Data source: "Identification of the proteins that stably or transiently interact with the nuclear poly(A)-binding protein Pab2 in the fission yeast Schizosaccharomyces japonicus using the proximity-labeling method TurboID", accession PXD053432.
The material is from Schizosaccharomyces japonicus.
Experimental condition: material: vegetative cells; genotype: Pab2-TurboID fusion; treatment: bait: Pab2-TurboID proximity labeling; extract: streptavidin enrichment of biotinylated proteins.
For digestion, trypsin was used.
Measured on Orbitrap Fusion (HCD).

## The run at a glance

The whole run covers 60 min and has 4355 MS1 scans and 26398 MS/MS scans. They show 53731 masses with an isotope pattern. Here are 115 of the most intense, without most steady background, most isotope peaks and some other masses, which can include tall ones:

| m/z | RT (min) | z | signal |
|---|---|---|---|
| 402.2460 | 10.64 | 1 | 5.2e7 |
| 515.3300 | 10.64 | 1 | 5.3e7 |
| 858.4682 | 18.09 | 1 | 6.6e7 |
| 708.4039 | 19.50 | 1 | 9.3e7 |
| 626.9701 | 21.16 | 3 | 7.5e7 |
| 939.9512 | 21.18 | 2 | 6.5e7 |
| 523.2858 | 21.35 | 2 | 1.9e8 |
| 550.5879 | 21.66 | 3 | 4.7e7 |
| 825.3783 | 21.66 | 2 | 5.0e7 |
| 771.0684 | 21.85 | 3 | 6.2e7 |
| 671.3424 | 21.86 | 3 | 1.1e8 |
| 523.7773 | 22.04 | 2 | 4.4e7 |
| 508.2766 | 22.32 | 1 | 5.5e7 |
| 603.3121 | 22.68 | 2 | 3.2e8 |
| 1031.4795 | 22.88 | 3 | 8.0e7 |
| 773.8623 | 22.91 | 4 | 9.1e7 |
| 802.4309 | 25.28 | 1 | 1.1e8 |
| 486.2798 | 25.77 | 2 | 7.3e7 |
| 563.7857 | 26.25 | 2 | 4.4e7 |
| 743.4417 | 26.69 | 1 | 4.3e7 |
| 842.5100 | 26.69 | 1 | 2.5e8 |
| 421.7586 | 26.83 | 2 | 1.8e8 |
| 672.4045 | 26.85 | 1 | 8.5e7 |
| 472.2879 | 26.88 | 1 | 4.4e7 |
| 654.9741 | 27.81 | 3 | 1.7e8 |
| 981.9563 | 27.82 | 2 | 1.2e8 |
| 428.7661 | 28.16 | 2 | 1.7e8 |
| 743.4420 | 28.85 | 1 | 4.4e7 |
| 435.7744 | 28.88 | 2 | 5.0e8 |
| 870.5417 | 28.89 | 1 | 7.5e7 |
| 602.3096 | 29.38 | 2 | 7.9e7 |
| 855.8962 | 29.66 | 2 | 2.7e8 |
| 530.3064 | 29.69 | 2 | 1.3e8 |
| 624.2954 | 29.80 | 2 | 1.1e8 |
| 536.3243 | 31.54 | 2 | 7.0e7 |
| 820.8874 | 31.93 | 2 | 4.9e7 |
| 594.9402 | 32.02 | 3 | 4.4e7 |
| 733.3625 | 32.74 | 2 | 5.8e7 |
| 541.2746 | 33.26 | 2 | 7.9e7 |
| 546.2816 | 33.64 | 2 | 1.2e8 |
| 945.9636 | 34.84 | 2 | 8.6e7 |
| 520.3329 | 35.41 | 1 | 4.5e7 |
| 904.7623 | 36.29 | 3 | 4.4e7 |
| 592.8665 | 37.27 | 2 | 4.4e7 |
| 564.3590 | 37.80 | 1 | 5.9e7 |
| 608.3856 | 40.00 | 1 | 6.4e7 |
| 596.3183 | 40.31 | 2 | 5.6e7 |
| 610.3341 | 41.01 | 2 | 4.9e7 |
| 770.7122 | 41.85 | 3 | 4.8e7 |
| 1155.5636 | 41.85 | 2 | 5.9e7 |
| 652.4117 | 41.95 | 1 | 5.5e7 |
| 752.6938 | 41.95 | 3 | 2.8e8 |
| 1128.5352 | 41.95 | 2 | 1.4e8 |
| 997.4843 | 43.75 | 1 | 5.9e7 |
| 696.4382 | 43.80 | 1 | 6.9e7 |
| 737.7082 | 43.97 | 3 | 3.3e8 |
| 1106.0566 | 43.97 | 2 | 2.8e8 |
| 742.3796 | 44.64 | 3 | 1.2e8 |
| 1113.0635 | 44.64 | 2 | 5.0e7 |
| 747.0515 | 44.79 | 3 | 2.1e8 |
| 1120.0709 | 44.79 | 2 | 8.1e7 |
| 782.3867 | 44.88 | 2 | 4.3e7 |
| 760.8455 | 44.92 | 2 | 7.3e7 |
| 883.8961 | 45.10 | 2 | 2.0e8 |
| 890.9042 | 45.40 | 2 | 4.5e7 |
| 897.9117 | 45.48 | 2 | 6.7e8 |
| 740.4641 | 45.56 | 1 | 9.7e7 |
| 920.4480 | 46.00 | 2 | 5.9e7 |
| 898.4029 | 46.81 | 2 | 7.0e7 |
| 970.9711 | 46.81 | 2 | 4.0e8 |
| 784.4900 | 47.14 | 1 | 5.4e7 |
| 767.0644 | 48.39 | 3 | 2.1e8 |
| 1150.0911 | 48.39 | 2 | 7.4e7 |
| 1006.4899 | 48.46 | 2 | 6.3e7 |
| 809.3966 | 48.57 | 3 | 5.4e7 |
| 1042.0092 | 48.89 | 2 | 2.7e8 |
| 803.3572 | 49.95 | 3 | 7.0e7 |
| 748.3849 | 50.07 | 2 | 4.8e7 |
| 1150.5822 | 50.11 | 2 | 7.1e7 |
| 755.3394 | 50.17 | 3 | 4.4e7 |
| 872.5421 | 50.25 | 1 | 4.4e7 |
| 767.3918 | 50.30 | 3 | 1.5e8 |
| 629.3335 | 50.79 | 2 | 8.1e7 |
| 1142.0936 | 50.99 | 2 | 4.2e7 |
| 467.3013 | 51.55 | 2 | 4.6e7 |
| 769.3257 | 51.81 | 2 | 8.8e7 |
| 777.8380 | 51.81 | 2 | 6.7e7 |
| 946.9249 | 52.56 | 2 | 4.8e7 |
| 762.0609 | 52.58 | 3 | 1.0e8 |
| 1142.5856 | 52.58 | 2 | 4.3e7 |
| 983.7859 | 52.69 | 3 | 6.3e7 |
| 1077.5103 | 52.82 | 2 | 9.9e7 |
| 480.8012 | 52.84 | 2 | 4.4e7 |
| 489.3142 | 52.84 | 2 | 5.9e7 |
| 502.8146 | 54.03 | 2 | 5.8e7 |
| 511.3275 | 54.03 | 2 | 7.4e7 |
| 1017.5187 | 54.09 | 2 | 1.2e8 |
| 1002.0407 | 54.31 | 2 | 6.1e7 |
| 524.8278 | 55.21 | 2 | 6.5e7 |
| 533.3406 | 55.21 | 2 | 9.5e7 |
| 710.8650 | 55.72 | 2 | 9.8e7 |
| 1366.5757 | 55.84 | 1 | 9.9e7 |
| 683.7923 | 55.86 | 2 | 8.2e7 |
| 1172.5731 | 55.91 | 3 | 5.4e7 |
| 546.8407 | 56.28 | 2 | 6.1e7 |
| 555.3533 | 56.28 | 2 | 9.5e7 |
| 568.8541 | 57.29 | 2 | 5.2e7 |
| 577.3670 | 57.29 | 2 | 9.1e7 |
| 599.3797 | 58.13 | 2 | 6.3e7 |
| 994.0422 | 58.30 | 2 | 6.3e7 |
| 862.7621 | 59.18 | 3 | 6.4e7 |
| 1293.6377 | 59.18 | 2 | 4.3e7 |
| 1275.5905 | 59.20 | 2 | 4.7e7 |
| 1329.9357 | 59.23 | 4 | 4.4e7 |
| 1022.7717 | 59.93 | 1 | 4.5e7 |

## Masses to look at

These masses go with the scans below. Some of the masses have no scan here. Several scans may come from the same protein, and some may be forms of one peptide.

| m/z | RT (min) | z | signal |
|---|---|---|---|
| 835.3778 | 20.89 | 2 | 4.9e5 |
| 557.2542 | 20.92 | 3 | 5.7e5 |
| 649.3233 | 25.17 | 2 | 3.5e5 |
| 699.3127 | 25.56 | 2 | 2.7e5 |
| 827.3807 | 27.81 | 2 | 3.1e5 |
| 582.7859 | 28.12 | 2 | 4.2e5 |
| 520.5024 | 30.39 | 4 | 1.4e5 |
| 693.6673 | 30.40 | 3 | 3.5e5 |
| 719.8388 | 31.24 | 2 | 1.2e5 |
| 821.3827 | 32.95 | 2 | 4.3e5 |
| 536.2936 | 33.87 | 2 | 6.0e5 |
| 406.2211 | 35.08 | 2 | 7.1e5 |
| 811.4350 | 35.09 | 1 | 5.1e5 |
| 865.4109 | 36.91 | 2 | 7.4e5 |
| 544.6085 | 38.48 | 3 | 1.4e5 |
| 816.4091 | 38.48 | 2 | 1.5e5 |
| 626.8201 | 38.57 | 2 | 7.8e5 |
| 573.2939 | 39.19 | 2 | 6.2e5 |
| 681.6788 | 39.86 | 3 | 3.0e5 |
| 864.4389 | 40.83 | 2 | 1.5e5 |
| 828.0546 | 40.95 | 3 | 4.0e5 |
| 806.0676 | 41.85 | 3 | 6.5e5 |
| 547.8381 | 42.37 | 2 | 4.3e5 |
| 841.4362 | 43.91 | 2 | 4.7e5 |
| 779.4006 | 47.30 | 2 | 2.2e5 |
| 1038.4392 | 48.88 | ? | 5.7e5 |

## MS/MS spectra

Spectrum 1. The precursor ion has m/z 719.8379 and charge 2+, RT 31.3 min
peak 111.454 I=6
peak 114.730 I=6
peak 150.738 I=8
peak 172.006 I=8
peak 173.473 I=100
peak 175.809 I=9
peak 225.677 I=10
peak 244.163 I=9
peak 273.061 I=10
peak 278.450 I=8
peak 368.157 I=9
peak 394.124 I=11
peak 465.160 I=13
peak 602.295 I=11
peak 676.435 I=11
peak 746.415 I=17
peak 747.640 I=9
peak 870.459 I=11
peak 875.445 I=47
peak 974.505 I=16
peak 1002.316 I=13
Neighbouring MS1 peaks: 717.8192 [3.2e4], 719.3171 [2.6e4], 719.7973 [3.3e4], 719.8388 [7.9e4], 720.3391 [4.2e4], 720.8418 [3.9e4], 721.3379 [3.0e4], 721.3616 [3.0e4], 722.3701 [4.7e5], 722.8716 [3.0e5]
Peptide: YDDAVEAQEALSK
Confidence: good, 90%
Peak identities: {"875.445": "y8", "746.415": "y7", "974.505": "y9", "465.160": "b4", "394.124": "b3"}

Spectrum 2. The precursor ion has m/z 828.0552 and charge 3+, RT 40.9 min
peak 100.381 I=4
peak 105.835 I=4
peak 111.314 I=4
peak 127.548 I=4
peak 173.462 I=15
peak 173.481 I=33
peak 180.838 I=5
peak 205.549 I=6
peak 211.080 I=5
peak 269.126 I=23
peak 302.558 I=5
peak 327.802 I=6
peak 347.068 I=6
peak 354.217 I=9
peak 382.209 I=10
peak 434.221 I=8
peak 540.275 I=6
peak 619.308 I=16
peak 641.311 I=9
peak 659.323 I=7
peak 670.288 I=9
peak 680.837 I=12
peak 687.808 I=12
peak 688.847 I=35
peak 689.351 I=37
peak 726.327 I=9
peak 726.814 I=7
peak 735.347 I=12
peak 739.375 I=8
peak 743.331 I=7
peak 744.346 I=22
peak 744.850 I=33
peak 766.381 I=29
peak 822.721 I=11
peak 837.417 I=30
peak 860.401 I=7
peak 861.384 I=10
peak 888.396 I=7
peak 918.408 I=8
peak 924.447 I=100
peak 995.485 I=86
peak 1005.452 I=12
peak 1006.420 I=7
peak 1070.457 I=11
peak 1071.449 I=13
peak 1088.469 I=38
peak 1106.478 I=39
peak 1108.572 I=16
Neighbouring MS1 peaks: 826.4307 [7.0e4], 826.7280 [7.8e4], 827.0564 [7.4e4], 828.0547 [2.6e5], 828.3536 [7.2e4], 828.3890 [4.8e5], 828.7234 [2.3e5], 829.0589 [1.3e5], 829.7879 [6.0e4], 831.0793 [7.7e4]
Peptide: FSVSHTSN(+0.98)GSTPGNLASAFNASAEK
Confidence: good, 95%
Peak identities: {"924.447": "y9", "995.485": "y10", "1106.478": "b11", "1088.469": "b11-H2O", "689.351": "y14(2+) isotope", "688.847": "y14(2+)", "744.850": "b15(2+) isotope", "837.417": "y8", "766.381": "y7", "269.126": "int(PGN)", "744.346": "b15(2+)", "619.308": "y6", "1108.572": "y11", "687.808": "b14(2+)", "1005.452": "b10", "735.347": "b15-H2O(2+)", "382.209": "int(PGNL)", "861.384": "b8", "641.311": "b6-H2O", "918.408": "b9", "434.221": "y4", "739.375": "y15(2+)", "659.323": "b6", "860.401": "y18-NH3(2+)"}

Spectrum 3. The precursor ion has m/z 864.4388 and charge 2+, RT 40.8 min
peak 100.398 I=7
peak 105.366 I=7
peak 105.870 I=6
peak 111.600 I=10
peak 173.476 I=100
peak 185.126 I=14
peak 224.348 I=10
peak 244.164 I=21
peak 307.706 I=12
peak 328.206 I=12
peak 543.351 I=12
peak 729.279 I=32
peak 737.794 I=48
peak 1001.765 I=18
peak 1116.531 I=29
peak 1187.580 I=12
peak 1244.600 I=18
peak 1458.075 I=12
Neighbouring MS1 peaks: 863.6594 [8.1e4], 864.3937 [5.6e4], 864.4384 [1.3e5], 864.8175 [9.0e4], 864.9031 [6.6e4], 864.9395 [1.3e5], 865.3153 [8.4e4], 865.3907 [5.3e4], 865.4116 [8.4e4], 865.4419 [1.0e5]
Peptide: LALADGAGEEEESVIPK
Confidence: good, 90%
Peak identities: {"1116.531": "y10", "244.164": "y2", "1244.600": "y12", "185.126": "b2", "543.351": "y5", "1187.580": "y11"}

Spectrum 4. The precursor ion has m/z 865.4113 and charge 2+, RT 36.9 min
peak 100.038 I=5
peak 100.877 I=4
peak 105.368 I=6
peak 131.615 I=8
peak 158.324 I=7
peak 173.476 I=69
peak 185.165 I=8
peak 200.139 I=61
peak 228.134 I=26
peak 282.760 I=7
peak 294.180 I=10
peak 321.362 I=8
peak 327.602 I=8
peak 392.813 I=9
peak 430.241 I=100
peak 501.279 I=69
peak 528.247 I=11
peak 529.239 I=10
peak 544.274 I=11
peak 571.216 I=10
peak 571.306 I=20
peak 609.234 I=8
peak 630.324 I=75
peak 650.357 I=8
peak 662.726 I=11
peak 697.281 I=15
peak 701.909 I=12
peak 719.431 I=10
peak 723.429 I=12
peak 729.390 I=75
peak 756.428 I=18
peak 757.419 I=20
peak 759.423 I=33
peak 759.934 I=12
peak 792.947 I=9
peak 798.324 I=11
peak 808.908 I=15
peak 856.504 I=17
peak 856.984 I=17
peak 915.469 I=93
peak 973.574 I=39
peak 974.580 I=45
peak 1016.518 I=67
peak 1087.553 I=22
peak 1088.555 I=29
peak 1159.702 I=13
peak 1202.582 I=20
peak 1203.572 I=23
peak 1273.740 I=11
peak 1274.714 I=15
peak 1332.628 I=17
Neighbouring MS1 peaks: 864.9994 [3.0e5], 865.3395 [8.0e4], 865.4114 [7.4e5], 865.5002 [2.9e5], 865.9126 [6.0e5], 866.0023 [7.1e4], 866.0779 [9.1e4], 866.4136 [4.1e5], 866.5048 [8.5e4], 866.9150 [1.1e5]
Peptide: NIGNEDATWVEAPSAR
Confidence: firm, 99%
Peak identities: {"430.241": "y4", "915.469": "y8", "729.390": "y7", "630.324": "y6", "501.279": "y5", "1016.518": "y9", "200.139": "a2", "1088.555": "y10 isotope", "228.134": "b2", "1087.553": "y10", "1202.582": "y11", "697.281": "b7-NH3", "798.324": "b8-NH3", "528.247": "b5"}
Probably mixed in: VIDKDGKPLLQVEFK/2 at m/z 865.00, with y2 294.180, b5 571.306, y5 650.357, b7 756.428, y8 973.574

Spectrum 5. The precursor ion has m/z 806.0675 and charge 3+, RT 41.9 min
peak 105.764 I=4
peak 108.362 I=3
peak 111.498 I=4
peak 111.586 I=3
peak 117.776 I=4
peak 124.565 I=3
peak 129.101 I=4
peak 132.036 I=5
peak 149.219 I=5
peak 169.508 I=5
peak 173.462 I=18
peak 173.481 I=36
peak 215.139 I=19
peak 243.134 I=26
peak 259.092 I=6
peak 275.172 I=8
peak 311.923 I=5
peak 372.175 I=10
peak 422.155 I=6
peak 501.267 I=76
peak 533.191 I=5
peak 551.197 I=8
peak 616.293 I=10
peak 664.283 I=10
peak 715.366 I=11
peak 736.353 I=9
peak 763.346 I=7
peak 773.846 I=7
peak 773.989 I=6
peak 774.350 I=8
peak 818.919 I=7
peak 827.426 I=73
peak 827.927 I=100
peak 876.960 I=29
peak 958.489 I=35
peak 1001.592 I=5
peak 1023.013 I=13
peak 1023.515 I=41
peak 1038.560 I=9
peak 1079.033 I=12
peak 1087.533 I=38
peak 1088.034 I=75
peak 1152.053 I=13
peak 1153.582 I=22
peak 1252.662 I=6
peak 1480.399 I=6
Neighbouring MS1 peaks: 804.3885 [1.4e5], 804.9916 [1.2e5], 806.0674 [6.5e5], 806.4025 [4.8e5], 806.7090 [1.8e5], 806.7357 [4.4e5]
Peptide: IEEEYVPLRDESQLVDPEQK
Confidence: firm, 99%
Peak identities: {"827.927": "y14(2+) isotope", "501.267": "y4", "1088.034": "y18(2+) isotope", "827.426": "y14(2+)", "1087.533": "y18(2+)", "958.489": "y16(2+)", "876.960": "y15(2+)", "243.134": "b2", "215.139": "a2", "1023.013": "y17(2+)", "1152.053": "y19(2+)", "715.366": "y6", "616.293": "y5", "664.283": "b5", "372.175": "b3", "551.197": "int(EEEY)", "275.172": "y2", "818.919": "y14-NH3(2+)", "763.346": "b6", "259.092": "int(EE)", "422.155": "int(EEY)", "129.101": "y1-H2O"}

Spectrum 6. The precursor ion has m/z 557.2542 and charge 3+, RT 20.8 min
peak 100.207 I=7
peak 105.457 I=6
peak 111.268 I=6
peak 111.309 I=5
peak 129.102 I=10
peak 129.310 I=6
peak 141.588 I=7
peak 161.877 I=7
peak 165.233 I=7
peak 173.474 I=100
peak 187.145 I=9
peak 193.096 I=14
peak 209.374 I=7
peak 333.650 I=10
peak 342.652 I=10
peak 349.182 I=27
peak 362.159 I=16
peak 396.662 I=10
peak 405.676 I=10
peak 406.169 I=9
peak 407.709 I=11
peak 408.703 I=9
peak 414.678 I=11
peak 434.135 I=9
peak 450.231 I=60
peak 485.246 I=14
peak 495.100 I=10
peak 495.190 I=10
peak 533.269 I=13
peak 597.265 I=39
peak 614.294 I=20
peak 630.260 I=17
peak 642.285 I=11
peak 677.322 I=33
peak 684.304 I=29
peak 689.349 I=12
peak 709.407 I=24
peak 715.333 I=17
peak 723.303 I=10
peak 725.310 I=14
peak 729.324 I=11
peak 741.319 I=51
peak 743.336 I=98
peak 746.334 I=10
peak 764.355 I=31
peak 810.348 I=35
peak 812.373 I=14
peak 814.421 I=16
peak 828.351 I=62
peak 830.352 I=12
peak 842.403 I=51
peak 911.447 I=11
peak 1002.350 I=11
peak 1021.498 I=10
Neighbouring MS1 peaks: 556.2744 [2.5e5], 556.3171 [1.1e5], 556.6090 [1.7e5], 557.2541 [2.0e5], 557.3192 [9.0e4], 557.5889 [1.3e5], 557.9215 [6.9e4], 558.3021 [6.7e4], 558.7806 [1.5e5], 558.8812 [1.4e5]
Peptide: LSHFEEVSGSM(+15.99)TSSR
Confidence: firm, 99%
Peak identities: {"743.336": "b6", "828.351": "y8", "450.231": "y4", "842.403": "b7", "741.319": "y7", "597.265": "y5", "677.322": "y7-CH4SO", "764.355": "y8-CH4SO", "684.304": "y6", "349.182": "y3", "614.294": "b5", "362.159": "y7-H2O(2+)", "485.246": "b4", "533.269": "y5-CH4SO", "414.678": "y8(2+)", "342.652": "y6(2+)", "723.303": "y7-H2O", "333.650": "y6-H2O(2+)", "405.676": "y8-H2O(2+)", "406.169": "y8-NH3(2+)"}

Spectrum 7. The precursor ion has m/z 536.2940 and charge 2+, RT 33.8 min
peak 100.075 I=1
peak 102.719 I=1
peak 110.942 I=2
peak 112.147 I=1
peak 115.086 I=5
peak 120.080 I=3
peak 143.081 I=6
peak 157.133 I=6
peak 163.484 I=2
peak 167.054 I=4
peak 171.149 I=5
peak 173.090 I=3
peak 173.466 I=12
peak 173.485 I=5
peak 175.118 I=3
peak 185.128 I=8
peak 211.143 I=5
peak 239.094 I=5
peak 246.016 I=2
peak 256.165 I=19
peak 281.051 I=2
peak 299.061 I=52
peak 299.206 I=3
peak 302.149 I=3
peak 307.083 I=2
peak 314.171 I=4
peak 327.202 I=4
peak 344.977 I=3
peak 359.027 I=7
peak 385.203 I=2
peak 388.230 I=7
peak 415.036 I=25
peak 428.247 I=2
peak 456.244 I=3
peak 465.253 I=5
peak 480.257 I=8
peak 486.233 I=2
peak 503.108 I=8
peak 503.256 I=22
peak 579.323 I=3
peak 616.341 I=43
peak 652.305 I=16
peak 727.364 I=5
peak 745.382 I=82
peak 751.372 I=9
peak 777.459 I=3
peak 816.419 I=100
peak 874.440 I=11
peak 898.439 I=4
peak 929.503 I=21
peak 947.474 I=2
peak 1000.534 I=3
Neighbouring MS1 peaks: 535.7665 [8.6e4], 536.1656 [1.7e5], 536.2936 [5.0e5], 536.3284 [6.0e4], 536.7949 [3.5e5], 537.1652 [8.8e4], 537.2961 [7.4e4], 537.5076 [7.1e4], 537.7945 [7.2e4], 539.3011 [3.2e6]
Peptide: AALAELDNVR
Confidence: firm, 99%
Peak identities: {"816.419": "y7", "745.382": "y6", "616.341": "y5", "503.256": "y4", "929.503": "y8", "256.165": "b3", "185.128": "int(AL)", "388.230": "y3", "143.081": "b2", "157.133": "int(AL-CO)", "465.253": "y8(2+)", "115.086": "a2", "327.202": "b4", "314.171": "int(LAE)", "1000.534": "y9", "299.206": "a4", "456.244": "b5", "175.118": "y1", "486.233": "y4-NH3", "428.247": "a5"}

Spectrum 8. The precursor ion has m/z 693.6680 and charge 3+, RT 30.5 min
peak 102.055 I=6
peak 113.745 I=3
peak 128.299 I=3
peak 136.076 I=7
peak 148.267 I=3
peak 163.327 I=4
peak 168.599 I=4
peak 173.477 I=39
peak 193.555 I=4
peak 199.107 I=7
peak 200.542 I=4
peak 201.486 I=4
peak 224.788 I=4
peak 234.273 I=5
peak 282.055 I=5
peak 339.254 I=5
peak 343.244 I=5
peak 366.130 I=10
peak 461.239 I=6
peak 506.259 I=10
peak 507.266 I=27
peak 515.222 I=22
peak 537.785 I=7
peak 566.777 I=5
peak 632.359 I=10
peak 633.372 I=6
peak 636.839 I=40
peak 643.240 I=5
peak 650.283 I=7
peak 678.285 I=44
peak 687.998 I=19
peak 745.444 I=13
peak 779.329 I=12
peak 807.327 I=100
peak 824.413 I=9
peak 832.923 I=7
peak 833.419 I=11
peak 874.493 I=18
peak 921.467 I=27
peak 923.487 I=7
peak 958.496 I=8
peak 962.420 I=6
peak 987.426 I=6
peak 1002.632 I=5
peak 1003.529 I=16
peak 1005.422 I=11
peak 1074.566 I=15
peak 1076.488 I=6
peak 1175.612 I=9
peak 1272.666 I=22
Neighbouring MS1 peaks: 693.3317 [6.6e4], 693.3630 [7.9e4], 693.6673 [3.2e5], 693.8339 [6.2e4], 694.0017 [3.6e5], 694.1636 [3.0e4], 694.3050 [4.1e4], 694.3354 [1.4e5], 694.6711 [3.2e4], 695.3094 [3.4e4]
Peptide: RDENYEPTAEELEEVKK
Confidence: firm, 99%
Peak identities: {"807.327": "b6", "678.285": "b5", "636.839": "y11(2+)", "515.222": "b4", "1272.666": "y11", "687.998": "precursor-NH3(3+)", "874.493": "y7", "1003.529": "y8", "1074.566": "y9", "745.444": "y6", "779.329": "a6", "1005.422": "b8", "632.359": "y5", "1175.612": "y10", "136.076": "immonium Y", "199.107": "int(PT)", "537.785": "y9(2+)", "102.055": "immonium E", "987.426": "b8-H2O"}

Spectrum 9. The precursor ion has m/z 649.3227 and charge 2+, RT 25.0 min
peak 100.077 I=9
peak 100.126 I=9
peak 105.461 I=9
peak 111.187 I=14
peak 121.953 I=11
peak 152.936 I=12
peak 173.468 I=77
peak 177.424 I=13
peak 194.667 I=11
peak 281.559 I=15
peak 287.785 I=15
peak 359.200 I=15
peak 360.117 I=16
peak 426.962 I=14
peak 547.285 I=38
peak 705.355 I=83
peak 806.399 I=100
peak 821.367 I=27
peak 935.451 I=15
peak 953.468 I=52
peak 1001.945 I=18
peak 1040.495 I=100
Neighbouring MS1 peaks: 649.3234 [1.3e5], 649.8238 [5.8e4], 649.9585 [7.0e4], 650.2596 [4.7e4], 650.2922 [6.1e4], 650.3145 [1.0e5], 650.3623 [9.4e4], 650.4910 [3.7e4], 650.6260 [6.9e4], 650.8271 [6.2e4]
Peptide: ASVSFTGTPTSSR
Confidence: good, 90%
Peak identities: {"806.399": "y8", "1040.495": "y10", "705.355": "y7", "953.468": "y9", "547.285": "y5", "935.451": "y9-H2O"}

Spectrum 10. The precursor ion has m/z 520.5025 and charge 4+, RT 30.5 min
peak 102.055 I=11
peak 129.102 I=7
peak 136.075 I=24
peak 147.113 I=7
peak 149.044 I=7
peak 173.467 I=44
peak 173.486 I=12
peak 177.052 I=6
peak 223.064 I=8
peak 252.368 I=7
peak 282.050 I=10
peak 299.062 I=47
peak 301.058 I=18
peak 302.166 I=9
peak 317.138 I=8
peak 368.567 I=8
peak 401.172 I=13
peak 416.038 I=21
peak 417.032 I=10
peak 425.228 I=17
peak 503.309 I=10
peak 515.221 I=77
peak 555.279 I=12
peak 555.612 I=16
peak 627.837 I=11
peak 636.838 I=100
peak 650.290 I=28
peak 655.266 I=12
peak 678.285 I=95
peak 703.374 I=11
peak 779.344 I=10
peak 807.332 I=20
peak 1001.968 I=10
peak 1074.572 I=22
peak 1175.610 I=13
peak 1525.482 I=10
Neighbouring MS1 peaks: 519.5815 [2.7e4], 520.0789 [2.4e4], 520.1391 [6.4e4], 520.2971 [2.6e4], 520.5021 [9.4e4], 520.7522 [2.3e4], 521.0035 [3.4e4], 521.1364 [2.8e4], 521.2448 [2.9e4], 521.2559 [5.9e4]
Same neutral mass as scan 8, at another charge and at about the same time. Recurring here: scan 8's b4, b5, b6, y9, y10 and y11(2+).
Peptide: RDENYEPTAEELEEVKK
Confidence: firm, 99%
Peak identities: {"636.838": "y11(2+)", "678.285": "b5", "515.221": "b4", "650.290": "a5", "136.075": "immonium Y", "1074.572": "y9", "807.332": "b6", "401.172": "b3", "1175.610": "y10", "102.055": "immonium E", "627.837": "y11-H2O(2+)", "503.309": "y4", "147.113": "y1", "129.102": "y1-H2O"}

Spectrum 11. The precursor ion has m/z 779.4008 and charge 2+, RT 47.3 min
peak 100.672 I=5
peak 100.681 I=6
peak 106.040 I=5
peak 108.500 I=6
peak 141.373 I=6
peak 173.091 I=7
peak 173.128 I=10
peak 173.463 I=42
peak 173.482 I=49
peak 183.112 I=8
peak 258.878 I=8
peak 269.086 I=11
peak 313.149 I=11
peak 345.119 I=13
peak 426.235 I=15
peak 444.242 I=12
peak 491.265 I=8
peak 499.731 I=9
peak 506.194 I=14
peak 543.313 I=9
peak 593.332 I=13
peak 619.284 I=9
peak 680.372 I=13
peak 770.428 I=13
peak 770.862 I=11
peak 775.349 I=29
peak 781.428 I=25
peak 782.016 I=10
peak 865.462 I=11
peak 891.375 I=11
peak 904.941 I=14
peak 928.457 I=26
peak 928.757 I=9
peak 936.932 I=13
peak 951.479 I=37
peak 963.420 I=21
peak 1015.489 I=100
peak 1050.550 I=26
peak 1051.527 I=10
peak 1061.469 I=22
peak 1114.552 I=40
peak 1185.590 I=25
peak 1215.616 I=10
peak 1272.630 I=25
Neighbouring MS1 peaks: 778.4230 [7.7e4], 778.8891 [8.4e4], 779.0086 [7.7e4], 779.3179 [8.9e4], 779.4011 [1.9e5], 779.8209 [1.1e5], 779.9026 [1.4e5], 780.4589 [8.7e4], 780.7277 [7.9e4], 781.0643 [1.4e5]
Peptide: TALSAVSM(+15.99)TSSALFR
Confidence: firm, 99%
Peak identities: {"1015.489": "y9", "1114.552": "y10", "1050.550": "y10-CH4SO", "928.457": "y8", "1185.590": "y11", "1272.630": "y12", "781.428": "y7", "426.235": "b5-H2O", "680.372": "y6", "593.332": "y5", "444.242": "b5", "543.313": "b6", "499.731": "y9-NH3(2+)", "173.091": "b2"}

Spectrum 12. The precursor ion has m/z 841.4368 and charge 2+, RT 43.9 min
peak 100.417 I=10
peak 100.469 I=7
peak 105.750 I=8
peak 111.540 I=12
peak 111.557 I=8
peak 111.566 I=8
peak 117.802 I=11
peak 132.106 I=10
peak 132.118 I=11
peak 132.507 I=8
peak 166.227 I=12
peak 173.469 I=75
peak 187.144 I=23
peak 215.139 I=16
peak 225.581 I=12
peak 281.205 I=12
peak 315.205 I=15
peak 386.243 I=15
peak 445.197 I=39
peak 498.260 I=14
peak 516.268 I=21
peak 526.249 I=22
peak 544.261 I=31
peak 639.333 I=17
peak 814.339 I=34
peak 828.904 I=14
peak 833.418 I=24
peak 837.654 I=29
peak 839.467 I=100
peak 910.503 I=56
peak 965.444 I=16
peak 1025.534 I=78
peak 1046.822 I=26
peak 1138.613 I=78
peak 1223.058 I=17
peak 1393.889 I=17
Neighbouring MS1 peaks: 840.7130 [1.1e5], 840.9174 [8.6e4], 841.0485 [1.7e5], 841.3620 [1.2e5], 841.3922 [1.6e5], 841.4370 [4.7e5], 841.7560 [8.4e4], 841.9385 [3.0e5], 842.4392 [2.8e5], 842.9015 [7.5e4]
Peptide: TLDDVLDAPIDQAPAK
Confidence: firm, 99%
Peak identities: {"839.467": "y8", "1025.534": "y10", "1138.613": "y11", "910.503": "y9", "445.197": "b4", "544.261": "b5", "187.144": "a2", "526.249": "b5-H2O", "516.268": "a5", "639.333": "b6-H2O", "215.139": "b2", "386.243": "y4", "315.205": "y3"}

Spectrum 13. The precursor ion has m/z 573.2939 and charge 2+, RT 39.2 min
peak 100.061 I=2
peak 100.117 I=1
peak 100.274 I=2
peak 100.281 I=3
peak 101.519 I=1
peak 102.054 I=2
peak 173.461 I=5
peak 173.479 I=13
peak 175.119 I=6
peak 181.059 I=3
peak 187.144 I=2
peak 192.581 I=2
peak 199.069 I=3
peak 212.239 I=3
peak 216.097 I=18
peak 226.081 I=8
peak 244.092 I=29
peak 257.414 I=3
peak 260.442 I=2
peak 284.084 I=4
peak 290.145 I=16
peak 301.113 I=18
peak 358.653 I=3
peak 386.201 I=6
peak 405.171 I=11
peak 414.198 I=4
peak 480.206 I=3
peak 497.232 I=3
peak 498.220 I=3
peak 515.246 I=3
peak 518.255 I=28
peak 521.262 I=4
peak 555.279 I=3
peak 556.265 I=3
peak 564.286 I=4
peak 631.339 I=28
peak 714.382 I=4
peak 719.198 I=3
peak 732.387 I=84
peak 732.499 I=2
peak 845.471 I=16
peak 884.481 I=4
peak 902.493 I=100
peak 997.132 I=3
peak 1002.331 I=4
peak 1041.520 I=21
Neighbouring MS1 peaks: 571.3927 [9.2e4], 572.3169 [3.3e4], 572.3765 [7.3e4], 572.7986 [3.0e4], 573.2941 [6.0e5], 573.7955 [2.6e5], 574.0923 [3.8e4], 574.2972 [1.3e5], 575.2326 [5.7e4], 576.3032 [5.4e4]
Peptide: NEGLTLLDDR
Confidence: firm, 99%
Peak identities: {"902.493": "y8", "732.387": "y6", "244.092": "b2", "631.339": "y5", "518.255": "y4", "301.113": "b3", "216.097": "a2", "290.145": "y2", "845.471": "y7", "405.171": "y3", "226.081": "b2-H2O", "386.201": "a4", "175.119": "y1", "284.084": "b3-NH3", "884.481": "y8-H2O", "414.198": "b4", "564.286": "precursor-H2O(2+)", "714.382": "y6-H2O", "515.246": "b5", "497.232": "b5-H2O", "498.220": "b5-NH3", "102.054": "immonium E"}

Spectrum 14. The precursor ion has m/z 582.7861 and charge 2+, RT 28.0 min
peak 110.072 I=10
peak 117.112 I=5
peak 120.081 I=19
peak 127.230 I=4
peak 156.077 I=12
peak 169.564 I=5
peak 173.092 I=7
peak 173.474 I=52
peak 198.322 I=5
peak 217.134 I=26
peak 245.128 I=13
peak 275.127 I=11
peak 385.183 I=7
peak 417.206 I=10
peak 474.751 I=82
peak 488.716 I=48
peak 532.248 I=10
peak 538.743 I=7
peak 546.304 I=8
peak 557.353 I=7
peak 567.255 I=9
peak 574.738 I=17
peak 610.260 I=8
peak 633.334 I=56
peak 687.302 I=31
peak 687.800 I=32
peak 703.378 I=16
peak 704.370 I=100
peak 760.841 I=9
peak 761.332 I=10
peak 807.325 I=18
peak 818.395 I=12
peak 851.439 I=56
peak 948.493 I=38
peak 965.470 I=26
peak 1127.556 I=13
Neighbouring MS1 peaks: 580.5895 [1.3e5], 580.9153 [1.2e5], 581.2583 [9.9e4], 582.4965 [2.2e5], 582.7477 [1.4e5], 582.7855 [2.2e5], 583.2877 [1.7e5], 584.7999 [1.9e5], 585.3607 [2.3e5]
Peptide: TDPFASANVSR
Confidence: firm, 99%
Peak identities: {"704.370": "y7", "474.751": "y9(2+)", "851.439": "y8", "633.334": "y6", "948.493": "y9", "120.081": "immonium F", "245.128": "y2-NH3", "532.248": "b5", "546.304": "y5"}

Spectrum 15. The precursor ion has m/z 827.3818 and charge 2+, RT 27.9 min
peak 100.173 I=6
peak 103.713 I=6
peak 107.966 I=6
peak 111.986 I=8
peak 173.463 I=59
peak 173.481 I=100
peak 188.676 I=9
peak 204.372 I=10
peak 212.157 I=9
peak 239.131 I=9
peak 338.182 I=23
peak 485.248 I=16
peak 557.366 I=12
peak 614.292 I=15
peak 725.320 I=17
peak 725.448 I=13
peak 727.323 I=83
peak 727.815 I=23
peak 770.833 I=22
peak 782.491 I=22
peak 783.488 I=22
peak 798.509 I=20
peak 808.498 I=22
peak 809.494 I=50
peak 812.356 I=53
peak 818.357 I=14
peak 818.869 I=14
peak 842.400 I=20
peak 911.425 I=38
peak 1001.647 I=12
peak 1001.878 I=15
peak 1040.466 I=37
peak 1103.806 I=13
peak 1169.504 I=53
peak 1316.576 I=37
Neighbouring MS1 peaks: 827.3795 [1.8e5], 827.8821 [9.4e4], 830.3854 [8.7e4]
Against scan 6, the neutral mass is about 15.99 Da lighter. Recurring here: that scan's b4, b5 and b7. Shifted by that mass: scan 6's y7 to 725.320, y8 to 812.356.
Peptide: LSHFEEVSGSMTSSR
Confidence: firm, 99%
Peak identities: {"727.323": "y13(2+)", "1169.504": "y11", "812.356": "y8", "911.425": "y9", "1040.466": "y10", "1316.576": "y12", "338.182": "b3", "770.833": "y14(2+)", "842.400": "b7", "725.320": "y7", "485.248": "b4", "614.292": "b5", "818.869": "precursor-NH3(2+)"}

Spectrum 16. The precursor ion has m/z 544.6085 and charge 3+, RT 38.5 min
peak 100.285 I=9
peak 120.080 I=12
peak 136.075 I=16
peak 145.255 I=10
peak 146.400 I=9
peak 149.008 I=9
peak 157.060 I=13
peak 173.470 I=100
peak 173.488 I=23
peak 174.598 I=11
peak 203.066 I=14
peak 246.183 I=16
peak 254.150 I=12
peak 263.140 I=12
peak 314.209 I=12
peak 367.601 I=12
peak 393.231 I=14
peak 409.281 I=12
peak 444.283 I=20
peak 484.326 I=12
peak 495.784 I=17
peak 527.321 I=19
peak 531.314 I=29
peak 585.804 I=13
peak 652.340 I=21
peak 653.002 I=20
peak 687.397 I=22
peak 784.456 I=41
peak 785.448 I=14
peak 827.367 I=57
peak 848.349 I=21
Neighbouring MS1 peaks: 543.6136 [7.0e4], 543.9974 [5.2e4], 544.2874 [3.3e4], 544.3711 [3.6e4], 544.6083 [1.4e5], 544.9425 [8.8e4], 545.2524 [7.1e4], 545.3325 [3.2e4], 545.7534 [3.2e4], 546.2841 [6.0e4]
Peptide: SDFIHM(+15.99)TPGVGLDVK
Confidence: good, 90%
Peak identities: {"784.456": "y8", "531.314": "y5", "687.397": "y7", "848.349": "b7", "246.183": "y2", "203.066": "b2", "254.150": "int(PGV)", "120.080": "immonium F"}

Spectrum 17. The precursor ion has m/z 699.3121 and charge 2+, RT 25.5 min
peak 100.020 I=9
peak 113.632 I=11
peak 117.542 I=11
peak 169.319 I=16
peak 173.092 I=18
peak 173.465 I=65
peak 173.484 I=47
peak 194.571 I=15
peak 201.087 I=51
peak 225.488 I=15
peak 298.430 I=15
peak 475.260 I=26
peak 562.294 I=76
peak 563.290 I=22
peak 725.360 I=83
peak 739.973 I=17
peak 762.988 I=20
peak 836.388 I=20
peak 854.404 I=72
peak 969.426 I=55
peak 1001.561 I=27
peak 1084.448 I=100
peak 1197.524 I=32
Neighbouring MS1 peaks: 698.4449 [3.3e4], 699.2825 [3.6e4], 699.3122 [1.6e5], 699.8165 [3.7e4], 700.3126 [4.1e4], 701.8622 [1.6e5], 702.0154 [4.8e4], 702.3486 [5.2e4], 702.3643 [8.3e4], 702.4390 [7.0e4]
Peptide: AELDDEYSSNVR
Confidence: firm, 99%
Peak identities: {"1084.448": "y9", "725.360": "y6", "562.294": "y5", "854.404": "y7", "969.426": "y8", "201.087": "b2", "1197.524": "y10", "475.260": "y4", "836.388": "y7-H2O", "173.092": "a2"}

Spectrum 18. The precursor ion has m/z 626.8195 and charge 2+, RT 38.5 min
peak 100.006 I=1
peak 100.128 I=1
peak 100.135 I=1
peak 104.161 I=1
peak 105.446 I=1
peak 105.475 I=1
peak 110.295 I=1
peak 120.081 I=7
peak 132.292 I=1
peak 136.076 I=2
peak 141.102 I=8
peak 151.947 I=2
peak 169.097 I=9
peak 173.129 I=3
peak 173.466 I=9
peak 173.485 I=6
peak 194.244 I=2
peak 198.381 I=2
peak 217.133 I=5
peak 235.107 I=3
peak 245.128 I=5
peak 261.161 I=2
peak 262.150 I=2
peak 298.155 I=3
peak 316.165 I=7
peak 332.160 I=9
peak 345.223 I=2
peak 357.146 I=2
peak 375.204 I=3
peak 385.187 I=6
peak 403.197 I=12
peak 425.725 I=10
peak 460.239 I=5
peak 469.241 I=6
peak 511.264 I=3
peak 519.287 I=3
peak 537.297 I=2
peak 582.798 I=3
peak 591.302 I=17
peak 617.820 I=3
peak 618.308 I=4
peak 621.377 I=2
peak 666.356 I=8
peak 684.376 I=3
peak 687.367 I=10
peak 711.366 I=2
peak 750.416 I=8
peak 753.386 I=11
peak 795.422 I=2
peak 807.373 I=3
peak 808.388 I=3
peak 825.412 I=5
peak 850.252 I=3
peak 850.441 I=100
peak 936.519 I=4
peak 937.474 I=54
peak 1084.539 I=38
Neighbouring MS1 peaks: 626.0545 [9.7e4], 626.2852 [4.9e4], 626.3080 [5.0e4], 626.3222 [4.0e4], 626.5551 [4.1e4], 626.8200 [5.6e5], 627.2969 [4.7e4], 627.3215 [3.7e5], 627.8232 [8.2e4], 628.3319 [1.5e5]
Peptide: APFSPSFSAVSR
Confidence: firm, 99%
Peak identities: {"850.441": "y8", "937.474": "y9", "1084.539": "y10", "591.302": "y11(2+)", "403.197": "b4", "753.386": "y7", "425.725": "y8(2+)", "332.160": "int(PFS)", "169.097": "b2", "666.356": "y6", "141.102": "a2", "120.081": "immonium F", "316.165": "b3", "385.187": "b4-H2O", "469.241": "y9(2+)", "460.239": "y9-H2O(2+)", "245.128": "y2-NH3", "618.308": "precursor-NH3(2+)", "519.287": "y5", "617.820": "precursor-H2O(2+)", "375.204": "a4", "298.155": "b3-H2O", "235.107": "int(FS)", "262.150": "y2"}

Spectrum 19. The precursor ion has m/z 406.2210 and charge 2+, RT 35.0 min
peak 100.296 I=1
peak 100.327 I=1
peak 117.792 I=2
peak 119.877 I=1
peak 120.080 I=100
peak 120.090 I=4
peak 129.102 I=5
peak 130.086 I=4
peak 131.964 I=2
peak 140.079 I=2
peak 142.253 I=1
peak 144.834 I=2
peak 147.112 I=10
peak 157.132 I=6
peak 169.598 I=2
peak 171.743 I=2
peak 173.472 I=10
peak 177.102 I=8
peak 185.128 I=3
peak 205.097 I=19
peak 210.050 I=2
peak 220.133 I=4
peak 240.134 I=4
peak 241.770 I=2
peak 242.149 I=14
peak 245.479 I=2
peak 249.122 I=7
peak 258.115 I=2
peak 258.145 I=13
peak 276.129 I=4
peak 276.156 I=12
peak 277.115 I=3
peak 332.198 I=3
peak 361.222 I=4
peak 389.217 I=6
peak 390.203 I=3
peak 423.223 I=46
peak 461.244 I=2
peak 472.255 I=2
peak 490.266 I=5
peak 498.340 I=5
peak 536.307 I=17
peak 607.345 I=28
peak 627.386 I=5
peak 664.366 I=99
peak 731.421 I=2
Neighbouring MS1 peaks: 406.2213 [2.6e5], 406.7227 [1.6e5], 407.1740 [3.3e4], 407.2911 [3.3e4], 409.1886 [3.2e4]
Peptide: FGAIFEK
Confidence: firm, 99%
Peak identities: {"120.080": "immonium F", "664.366": "y6", "423.223": "y3", "607.345": "y5", "205.097": "b2", "536.307": "y4", "242.149": "int(GAI)", "258.145": "y2-H2O", "276.156": "y2", "147.112": "y1", "177.102": "a2", "157.132": "int(AI-CO)", "389.217": "b4", "129.102": "y1-H2O", "361.222": "a4", "130.086": "y1-NH3", "332.198": "int(AIF)", "185.128": "int(AI)", "390.203": "int(IFE)"}

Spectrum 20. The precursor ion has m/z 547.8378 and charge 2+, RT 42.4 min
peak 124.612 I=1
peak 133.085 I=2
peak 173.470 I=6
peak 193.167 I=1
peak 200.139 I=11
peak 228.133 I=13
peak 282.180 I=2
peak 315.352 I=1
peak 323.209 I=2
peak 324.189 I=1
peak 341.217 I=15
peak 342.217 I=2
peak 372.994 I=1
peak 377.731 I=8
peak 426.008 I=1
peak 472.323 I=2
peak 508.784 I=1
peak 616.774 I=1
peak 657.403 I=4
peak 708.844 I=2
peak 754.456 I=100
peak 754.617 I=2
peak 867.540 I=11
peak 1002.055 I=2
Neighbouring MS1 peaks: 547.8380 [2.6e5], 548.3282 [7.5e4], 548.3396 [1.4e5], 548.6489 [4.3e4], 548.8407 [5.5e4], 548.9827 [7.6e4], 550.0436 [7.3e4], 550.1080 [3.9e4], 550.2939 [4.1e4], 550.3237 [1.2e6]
Peptide: NLLPGQALIR
Confidence: good, 90%
Peak identities: {"754.456": "y7", "341.217": "b3", "228.133": "b2", "867.540": "y8", "200.139": "a2", "377.731": "y7(2+)", "657.403": "y6", "323.209": "b3-H2O", "472.323": "y4", "324.189": "b3-NH3"}

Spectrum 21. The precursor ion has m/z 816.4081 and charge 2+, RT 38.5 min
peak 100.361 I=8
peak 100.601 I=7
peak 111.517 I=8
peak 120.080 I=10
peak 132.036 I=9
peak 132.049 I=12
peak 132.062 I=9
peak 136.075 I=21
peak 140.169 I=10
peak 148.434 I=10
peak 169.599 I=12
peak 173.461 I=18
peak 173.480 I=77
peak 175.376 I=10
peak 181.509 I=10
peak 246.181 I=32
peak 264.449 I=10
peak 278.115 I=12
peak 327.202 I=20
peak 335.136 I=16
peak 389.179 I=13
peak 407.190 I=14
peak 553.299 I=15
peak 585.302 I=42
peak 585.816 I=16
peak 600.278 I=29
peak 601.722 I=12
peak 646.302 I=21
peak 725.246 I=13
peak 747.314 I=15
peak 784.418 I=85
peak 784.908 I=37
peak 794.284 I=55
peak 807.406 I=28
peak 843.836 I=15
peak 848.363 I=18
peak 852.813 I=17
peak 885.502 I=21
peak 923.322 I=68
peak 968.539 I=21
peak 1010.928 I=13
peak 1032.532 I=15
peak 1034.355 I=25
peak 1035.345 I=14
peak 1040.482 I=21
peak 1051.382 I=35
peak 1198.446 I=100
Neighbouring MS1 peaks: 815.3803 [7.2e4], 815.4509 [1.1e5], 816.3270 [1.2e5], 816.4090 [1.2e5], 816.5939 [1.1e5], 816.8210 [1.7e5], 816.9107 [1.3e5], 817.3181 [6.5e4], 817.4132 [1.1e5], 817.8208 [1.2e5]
Peptide: SDFIHM(+15.99)TPGVGLDVK
Confidence: good, 90%
Peak identities: {"585.302": "y11(2+)", "246.181": "y2", "600.278": "b5", "807.406": "precursor-H2O(2+)", "968.539": "y10-CH4SO", "885.502": "y9", "848.363": "b7", "1032.532": "y10", "747.314": "b6", "120.080": "immonium F"}

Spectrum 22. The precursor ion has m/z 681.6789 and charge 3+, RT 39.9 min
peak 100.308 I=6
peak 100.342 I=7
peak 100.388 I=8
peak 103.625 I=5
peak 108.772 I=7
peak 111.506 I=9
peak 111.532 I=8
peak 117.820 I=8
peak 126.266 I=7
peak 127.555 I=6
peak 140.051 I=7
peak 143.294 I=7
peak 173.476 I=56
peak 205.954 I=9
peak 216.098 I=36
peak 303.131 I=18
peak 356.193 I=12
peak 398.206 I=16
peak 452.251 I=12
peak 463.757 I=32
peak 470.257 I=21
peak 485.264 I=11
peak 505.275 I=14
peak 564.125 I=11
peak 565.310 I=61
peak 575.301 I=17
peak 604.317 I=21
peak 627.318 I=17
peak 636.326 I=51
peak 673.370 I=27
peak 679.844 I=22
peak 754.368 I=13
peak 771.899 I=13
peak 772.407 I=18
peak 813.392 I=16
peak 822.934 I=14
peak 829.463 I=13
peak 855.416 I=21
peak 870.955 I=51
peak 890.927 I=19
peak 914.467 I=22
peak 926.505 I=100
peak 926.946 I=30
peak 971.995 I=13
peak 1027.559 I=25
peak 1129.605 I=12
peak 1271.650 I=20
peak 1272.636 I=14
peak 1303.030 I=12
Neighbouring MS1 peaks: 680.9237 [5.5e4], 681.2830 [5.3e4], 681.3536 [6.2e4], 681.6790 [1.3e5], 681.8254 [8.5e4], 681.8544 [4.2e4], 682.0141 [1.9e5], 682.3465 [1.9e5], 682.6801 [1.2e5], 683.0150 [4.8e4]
Peptide: TNSPTLASPM(+15.99)TPGVLEFHK
Confidence: firm, 99%
Peak identities: {"926.505": "y8", "636.326": "y11(2+)", "870.955": "y16(2+)", "216.098": "b2", "463.757": "y8(2+)", "673.370": "y5", "1027.559": "y9", "679.844": "y12(2+)", "914.467": "y17(2+)", "1271.650": "y11", "772.407": "y14(2+) isotope", "303.131": "b3", "627.318": "y11-H2O(2+)", "505.275": "y9-H2O(2+)", "771.899": "y14(2+)", "829.463": "y7", "754.368": "b8-H2O"}

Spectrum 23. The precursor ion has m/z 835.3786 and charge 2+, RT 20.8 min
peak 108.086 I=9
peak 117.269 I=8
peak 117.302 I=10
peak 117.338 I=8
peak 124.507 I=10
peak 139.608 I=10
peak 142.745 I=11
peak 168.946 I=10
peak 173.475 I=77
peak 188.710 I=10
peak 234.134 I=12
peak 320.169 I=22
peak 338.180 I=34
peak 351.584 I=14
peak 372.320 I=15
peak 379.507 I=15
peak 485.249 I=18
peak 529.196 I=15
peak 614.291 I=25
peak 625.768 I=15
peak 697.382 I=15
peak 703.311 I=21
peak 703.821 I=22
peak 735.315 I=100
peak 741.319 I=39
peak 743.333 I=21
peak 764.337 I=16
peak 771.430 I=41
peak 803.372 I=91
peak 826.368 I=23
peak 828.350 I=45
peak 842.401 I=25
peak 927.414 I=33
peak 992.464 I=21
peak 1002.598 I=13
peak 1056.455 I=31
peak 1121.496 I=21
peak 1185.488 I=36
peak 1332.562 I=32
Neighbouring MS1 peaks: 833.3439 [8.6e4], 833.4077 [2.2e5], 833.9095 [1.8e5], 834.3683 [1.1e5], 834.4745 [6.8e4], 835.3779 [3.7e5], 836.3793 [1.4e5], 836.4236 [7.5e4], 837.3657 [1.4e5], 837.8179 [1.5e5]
The same neutral mass as scan 6, in a different charge state and at about the same time. Recurring here: that scan's b4, b5, b6, b7, y7 and y8.
Peptide: LSHFEEVSGSM(+15.99)TSSR
Confidence: firm, 99%
Peak identities: {"735.315": "y13(2+)", "803.372": "precursor-CH4SO(2+)", "828.350": "y8", "741.319": "y7", "1185.488": "y11", "338.180": "b3", "927.414": "y9", "1332.562": "y12", "1056.455": "y10", "842.401": "b7", "614.291": "b5", "826.368": "precursor-H2O(2+)", "320.169": "b3-H2O", "743.333": "b6", "1121.496": "y11-CH4SO", "992.464": "y10-CH4SO", "485.249": "b4"}

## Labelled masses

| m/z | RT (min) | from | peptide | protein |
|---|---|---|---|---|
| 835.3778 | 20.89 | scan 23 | LSHFEEVSGSM(+15.99)TSSR | cps3 |
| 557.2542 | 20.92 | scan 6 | LSHFEEVSGSM(+15.99)TSSR | cps3 |
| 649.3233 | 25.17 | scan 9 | ASVSFTGTPTSSR | cps3 |
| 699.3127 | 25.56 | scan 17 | AELDDEYSSNVR | ltv1 |
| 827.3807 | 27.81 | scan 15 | LSHFEEVSGSMTSSR | cps3 |
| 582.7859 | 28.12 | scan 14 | TDPFASANVSR | cps3 |
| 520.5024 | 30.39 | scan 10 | RDENYEPTAEELEEVKK | nop16 |
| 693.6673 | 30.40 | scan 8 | RDENYEPTAEELEEVKK | nop16 |
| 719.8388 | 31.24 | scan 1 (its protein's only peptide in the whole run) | YDDAVEAQEALSK | spo15 (rests on one peptide) |
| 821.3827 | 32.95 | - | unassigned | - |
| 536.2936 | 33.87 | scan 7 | AALAELDNVR | ltv1 |
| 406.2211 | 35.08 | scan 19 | FGAIFEK | cps3 |
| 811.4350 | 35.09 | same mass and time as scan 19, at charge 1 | FGAIFEK | cps3 |
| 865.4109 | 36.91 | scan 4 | NIGNEDATWVEAPSAR | ltv1 |
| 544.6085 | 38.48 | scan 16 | SDFIHM(+15.99)TPGVGLDVK | ura4 |
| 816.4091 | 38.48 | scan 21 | SDFIHM(+15.99)TPGVGLDVK | ura4 |
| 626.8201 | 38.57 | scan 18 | APFSPSFSAVSR | cps3 |
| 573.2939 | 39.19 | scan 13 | NEGLTLLDDR | ltv1 |
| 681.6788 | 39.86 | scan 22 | TNSPTLASPM(+15.99)TPGVLEFHK | cps3 |
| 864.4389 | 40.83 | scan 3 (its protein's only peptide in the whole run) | LALADGAGEEEESVIPK | myr1 (rests on one peptide) |
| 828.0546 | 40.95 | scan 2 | FSVSHTSN(+0.98)GSTPGNLASAFNASAEK | cps3 |
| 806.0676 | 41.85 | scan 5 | IEEEYVPLRDESQLVDPEQK | ltv1 |
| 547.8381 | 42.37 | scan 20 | NLLPGQALIR | nop16 |
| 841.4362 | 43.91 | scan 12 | TLDDVLDAPIDQAPAK | nop16 |
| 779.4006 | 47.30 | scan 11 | TALSAVSM(+15.99)TSSALFR | ltv1 |
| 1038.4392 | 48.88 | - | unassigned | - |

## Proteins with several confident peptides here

- Scans 2, 6, 9, 14, 15, 18, 19, 22 and 23: 7 peptides of Zinc finger protein Cps3 (cps3, B6JY76). These scans cover residues 291-338, 372-386, 410-429 and 441-459 of its 499 residues.
- Scans 4, 5, 7, 11, 13 and 17: 6 peptides of Ribosome biogenesis protein Ltv1 (ltv1, B6K0E4). These scans cover residues 55-66, 92-107, 289-313, 317-336 and 378-387 of its 395 residues.
- Scans 8, 10, 12 and 20: 3 peptides of Nucleolar protein 16 (nop16, B6JXZ4). These scans cover residues 75-101 and 118-133 of its 206 residues.